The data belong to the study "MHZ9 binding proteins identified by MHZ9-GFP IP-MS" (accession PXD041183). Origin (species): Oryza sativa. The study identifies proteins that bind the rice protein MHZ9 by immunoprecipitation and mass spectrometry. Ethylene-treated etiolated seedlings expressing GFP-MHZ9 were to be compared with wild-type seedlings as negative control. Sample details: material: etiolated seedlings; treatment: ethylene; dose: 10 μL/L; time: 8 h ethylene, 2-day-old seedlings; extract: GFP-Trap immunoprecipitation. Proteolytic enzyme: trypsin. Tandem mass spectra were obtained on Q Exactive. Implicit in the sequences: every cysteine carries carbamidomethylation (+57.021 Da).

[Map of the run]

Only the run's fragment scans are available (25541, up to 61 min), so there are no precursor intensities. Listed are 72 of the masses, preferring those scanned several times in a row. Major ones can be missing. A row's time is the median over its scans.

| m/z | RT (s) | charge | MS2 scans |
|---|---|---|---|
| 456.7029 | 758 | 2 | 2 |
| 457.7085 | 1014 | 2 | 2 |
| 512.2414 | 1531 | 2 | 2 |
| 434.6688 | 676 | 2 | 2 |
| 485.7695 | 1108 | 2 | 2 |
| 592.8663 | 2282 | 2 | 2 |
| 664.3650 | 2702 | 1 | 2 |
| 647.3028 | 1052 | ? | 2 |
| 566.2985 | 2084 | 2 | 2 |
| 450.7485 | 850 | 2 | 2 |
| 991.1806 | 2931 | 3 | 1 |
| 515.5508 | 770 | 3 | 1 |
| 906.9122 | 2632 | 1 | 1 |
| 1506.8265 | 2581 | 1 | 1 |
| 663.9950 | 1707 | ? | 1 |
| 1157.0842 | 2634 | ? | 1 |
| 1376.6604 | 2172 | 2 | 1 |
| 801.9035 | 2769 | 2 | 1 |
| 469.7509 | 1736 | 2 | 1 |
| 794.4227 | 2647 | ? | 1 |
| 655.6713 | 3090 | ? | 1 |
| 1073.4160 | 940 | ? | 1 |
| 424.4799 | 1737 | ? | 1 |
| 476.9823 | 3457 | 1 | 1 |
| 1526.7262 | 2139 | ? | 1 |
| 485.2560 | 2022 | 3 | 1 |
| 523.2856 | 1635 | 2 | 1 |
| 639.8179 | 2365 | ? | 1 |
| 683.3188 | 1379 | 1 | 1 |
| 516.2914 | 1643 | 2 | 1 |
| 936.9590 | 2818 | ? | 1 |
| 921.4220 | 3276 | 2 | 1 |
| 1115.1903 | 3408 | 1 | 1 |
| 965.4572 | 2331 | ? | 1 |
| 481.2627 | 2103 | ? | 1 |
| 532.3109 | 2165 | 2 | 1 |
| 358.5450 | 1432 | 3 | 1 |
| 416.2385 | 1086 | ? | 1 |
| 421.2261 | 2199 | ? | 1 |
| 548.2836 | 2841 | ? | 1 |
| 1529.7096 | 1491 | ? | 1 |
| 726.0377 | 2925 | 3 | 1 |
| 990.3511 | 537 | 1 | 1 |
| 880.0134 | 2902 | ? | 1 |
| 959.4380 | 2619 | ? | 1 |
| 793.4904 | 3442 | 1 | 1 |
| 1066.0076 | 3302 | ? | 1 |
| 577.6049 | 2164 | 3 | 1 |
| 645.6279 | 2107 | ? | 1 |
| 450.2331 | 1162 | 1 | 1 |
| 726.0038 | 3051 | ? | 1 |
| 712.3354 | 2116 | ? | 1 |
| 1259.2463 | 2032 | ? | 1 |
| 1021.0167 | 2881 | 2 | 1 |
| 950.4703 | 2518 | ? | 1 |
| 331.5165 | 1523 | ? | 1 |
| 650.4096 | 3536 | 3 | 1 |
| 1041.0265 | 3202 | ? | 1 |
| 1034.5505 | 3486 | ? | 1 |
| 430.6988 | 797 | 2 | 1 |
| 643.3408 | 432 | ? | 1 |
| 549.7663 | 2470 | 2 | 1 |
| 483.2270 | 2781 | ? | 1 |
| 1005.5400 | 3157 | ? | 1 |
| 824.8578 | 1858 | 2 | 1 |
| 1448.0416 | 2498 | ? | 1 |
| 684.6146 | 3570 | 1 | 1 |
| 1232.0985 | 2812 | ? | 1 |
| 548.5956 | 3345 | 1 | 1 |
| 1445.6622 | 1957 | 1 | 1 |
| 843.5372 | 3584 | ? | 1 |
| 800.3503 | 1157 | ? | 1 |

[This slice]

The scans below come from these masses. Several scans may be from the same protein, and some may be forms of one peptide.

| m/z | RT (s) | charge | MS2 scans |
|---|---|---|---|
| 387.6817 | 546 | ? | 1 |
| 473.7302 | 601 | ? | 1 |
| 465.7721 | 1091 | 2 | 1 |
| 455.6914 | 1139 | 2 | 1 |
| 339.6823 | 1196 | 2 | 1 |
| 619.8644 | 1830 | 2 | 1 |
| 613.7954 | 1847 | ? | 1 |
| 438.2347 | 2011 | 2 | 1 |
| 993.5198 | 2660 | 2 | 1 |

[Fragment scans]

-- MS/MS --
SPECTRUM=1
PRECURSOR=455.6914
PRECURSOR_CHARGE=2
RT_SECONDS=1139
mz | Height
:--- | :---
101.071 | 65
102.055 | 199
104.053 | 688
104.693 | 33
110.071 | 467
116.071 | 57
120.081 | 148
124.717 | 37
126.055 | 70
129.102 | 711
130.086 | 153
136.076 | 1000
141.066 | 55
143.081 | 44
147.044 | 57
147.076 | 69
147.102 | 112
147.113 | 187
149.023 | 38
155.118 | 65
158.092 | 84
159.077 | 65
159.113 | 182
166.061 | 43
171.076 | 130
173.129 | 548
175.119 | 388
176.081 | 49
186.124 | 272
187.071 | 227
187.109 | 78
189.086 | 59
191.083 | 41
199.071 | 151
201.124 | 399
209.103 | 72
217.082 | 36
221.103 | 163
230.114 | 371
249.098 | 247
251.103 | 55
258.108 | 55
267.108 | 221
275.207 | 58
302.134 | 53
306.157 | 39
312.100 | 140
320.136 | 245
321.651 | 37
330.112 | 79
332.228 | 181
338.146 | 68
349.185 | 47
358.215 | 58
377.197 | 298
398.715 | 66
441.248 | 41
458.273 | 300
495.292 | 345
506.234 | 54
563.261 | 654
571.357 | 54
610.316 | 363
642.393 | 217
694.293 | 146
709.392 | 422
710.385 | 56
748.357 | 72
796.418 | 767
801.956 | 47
ID: ESMGEAMR [firm]
Protein: OSJNBa0033G05.3 protein (Os04g0643100, A0A5S6RDJ1)
Peaks accounted for:
104.053	imm. M
563.261	y5
175.119	y1
377.197	y3
102.055	a1
199.071	b2-H2O
694.293	y6
158.092	y1-NH3
330.112	b3-H2O
189.086	a2
258.108	int(GEA)
506.234	y4
306.157	y2
217.082	b2

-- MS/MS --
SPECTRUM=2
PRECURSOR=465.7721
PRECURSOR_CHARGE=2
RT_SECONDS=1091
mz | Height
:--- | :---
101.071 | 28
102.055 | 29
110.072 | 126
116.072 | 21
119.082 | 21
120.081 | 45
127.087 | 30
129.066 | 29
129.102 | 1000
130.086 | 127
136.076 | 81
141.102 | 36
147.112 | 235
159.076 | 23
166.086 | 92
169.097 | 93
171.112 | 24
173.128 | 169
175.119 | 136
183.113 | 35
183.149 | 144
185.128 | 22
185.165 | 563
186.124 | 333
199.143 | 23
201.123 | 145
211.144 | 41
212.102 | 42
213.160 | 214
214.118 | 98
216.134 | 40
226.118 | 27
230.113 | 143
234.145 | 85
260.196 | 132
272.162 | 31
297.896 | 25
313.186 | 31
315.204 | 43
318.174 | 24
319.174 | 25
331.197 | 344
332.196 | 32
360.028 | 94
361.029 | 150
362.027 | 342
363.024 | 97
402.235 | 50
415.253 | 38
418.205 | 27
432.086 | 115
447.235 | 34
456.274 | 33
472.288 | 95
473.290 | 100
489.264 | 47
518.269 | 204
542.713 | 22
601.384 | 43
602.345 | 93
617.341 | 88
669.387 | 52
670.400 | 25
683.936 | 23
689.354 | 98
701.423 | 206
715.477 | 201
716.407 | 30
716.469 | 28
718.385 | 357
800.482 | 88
ID: LVTVAQSGR [firm]
Protein: Calcium-binding EF hand protein-like (Os06g0728600, A3BFL8)
Peaks accounted for:
185.165	a2
718.385	y7
213.160	b2
518.269	y5
175.119	y1
617.341	y6
447.235	y4
272.162	int(TVA)
101.071	imm. Q
319.174	y3

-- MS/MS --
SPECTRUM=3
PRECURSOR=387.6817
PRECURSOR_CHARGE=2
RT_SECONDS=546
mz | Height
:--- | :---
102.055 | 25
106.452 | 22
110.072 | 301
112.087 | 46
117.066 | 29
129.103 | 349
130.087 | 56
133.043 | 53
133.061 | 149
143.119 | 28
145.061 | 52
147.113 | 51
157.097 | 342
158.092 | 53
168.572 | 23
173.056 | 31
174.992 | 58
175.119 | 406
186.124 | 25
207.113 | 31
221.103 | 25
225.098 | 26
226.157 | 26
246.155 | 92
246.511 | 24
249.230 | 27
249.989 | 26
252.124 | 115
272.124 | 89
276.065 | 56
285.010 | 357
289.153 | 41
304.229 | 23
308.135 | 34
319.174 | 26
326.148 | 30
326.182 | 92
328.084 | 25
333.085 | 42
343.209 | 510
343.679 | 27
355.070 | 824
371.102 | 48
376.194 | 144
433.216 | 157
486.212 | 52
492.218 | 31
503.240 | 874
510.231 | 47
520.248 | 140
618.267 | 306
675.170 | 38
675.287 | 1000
ID: VGDCPAR [firm]
Protein: Arogenate dehydrogenase isoform 2 (Os06g0709000, A3BFA4)
Peaks accounted for:
675.287	y6
503.240	y4
343.209	y3
175.119	y1
129.103	a2
157.097	b2
618.267	y5
252.124	y4++
246.155	y2
326.182	y3-NH3
272.124	b3
276.065	int(DC)
133.043	imm. C(cam)
158.092	y1-NH3
486.212	y4-NH3
145.061	int(GD-CO)
112.087	imm. R-NH3
333.085	int(GDC)
173.056	int(GD)

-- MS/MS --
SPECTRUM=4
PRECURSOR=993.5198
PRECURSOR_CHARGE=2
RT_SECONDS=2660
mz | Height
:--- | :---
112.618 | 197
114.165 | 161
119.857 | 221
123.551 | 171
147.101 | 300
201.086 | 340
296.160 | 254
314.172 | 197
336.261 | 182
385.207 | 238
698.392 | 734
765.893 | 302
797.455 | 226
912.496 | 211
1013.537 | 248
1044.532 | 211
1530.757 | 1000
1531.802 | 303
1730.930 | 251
ID: EALAAPGLSYTDVPNAQIR [good]
Protein: Acetyltransferase component of pyruvate dehydrogenase complex (P0710F09.103, Q69QT0)
Peaks accounted for:
698.392	y6
201.086	b2
765.893	y14++
296.160	b3-H2O
1013.537	y9
385.207	b4
797.455	y7
912.496	y8
314.172	b3

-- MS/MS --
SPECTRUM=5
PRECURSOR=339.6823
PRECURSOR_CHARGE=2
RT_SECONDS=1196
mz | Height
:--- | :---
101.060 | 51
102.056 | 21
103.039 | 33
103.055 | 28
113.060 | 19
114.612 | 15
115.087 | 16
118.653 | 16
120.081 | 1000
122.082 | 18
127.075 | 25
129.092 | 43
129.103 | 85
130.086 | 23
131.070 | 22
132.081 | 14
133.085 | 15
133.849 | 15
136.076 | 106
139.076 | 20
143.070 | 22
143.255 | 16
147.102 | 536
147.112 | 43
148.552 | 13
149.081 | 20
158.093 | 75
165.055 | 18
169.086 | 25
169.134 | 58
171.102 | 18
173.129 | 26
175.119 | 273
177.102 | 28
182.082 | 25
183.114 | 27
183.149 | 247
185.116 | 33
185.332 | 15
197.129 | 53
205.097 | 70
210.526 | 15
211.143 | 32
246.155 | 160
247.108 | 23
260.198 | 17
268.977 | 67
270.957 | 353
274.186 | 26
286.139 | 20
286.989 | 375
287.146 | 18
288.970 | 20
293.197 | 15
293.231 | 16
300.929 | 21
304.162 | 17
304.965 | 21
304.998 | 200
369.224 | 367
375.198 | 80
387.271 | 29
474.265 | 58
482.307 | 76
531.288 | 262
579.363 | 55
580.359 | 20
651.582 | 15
ID: FGVGNGK [speculative]
Protein: Uncharacterized protein (OsI_07372, B8AIL4), if the peptide is right
Peaks accounted for:
120.081	imm. F
531.288	y6
129.103	y1-H2O
375.198	y4
205.097	b2
474.265	y5
147.112	y1
177.102	a2
130.086	y1-NH3
304.162	b3

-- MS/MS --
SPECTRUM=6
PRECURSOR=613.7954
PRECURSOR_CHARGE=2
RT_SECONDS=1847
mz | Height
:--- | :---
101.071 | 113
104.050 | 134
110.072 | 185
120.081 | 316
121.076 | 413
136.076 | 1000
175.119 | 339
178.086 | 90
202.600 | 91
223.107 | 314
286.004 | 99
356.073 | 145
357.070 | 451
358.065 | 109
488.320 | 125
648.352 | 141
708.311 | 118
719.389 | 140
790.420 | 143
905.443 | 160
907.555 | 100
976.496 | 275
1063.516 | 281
ID: YSADAACTVLR [firm]
Protein: CCT-theta (C6F1N7)
Peaks accounted for:
136.076	imm. Y
175.119	y1
223.107	a2
1063.516	y10
976.496	y9
905.443	y8
790.420	y7
648.352	y5
719.389	y6
488.320	y4

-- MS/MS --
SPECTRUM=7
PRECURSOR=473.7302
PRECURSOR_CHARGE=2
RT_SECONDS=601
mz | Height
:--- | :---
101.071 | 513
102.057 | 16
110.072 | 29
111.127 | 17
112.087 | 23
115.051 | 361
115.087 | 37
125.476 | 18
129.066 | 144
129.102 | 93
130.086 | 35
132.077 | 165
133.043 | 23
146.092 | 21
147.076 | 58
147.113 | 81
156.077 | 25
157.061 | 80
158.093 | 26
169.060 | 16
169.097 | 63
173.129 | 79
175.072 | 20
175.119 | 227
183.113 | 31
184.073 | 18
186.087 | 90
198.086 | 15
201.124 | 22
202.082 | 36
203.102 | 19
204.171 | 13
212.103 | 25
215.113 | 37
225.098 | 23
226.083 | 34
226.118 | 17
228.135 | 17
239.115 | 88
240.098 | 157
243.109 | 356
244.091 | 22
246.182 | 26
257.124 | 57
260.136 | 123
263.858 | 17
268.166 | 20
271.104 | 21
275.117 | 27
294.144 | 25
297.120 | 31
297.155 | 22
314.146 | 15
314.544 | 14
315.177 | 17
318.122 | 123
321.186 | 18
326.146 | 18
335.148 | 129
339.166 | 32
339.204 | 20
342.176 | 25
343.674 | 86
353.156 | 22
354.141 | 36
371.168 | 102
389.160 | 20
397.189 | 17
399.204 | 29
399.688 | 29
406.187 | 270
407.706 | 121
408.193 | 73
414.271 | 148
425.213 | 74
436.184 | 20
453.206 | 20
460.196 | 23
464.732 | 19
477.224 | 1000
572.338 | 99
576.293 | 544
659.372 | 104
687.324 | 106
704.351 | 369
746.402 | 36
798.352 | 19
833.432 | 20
ID: GGQQVAACR [firm]
Protein: OSJNBa0033G05.3 protein (Os04g0643100, A0A5S6RDJ1)
Peaks accounted for:
477.224	y4
576.293	y5
101.071	imm. Q
704.351	y6
115.051	b2
243.109	b3
406.187	y3
175.119	y1
335.148	y2
318.122	y2-NH3
687.324	y6-NH3
371.168	b4
186.087	int(GQ)
239.115	y4++
408.193	y7-NH3++
257.124	int(QQ)
215.113	a3
354.141	b4-NH3
226.083	b3-NH3
158.093	y1-NH3
460.196	y4-NH3
112.087	imm. R-NH3
225.098	b3-H2O
133.043	imm. C(cam)
353.156	b4-H2O
389.160	y3-NH3
453.206	b5-NH3
228.135	int(QV)
314.146	int(GQQ)

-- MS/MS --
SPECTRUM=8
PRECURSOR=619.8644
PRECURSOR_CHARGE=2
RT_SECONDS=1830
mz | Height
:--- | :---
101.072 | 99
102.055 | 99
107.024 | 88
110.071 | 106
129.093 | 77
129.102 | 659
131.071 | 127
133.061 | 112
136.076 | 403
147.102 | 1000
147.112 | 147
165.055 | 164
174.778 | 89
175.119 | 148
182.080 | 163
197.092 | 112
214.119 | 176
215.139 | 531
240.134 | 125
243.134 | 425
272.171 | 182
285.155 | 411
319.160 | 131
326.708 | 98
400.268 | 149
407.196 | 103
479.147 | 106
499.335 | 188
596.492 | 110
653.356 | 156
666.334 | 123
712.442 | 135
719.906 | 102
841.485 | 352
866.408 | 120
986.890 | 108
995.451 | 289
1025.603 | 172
ID: VNALENVVKPR [firm]
Protein: OSJNBa0033G05.3 protein (Os04g0643100, A0A5S6RDJ1)
Peaks accounted for:
285.155	b3
841.485	y7
499.335	y4
272.171	y2
214.119	b2
1025.603	y9
400.268	y3
175.119	y1
712.442	y6
197.092	b2-NH3
102.055	imm. E

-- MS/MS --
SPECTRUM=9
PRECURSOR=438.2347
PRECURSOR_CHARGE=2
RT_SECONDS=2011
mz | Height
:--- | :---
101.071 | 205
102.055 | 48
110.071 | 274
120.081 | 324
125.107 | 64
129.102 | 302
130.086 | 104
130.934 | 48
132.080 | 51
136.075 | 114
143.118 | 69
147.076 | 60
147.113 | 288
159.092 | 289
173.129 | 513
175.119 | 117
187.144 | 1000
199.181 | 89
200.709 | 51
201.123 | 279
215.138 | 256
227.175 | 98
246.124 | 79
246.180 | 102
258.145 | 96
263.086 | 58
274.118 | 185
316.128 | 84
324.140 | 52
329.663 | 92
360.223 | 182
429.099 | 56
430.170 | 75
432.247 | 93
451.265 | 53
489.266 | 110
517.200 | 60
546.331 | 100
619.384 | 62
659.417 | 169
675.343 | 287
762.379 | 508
ID: LSWENVK [firm]
Protein: Fiber protein Fb15 (OJ1077_E05.15-1, A0A8J8YAB3)
Peaks accounted for:
173.129	a2
762.379	y6
129.102	y1-H2O
159.092	imm. W
147.113	y1
675.343	y5
201.123	b2
360.223	y3
489.266	y4
130.086	y1-NH3
246.180	y2
329.663	y5-NH3++
430.170	int(WEN)
517.200	int(SWEN)
102.055	imm. E

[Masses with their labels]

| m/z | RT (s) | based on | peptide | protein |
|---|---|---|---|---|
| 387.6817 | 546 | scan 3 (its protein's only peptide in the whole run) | VGDCPAR | Arogenate dehydrogenase isoform 2 (A3BFA4) (rests on one peptide) |
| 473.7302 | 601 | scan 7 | GGQQVAACR | OSJNBa0033G05.3 protein (A0A5S6RDJ1) |
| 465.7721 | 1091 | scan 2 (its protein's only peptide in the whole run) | LVTVAQSGR | Calcium-binding EF hand protein-like (A3BFL8) (rests on one peptide) |
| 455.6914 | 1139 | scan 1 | ESMGEAMR | OSJNBa0033G05.3 protein (A0A5S6RDJ1) |
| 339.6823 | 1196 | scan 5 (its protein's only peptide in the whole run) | FGVGNGK (only a guess) | Uncharacterized protein (B8AIL4), if the peptide is right (rests on one peptide) |
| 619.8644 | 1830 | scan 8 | VNALENVVKPR | OSJNBa0033G05.3 protein (A0A5S6RDJ1) |
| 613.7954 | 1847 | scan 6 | YSADAACTVLR | CCT-theta (C6F1N7) |
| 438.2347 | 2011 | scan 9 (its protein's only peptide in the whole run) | LSWENVK | Fiber protein Fb15 (A0A8J8YAB3) (rests on one peptide) |
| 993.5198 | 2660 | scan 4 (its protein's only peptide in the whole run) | EALAAPGLSYTDVPNAQIR | Acetyltransferase component of pyruvate dehydrogenase complex (Q69QT0) (rests on one peptide) |

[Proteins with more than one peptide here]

- Scans 1, 7 and 8: 3 peptides of OSJNBa0033G05.3 protein (Os04g0643100, A0A5S6RDJ1). These scans cover residues 57-64, 137-145 and 179-189 of its 269 residues.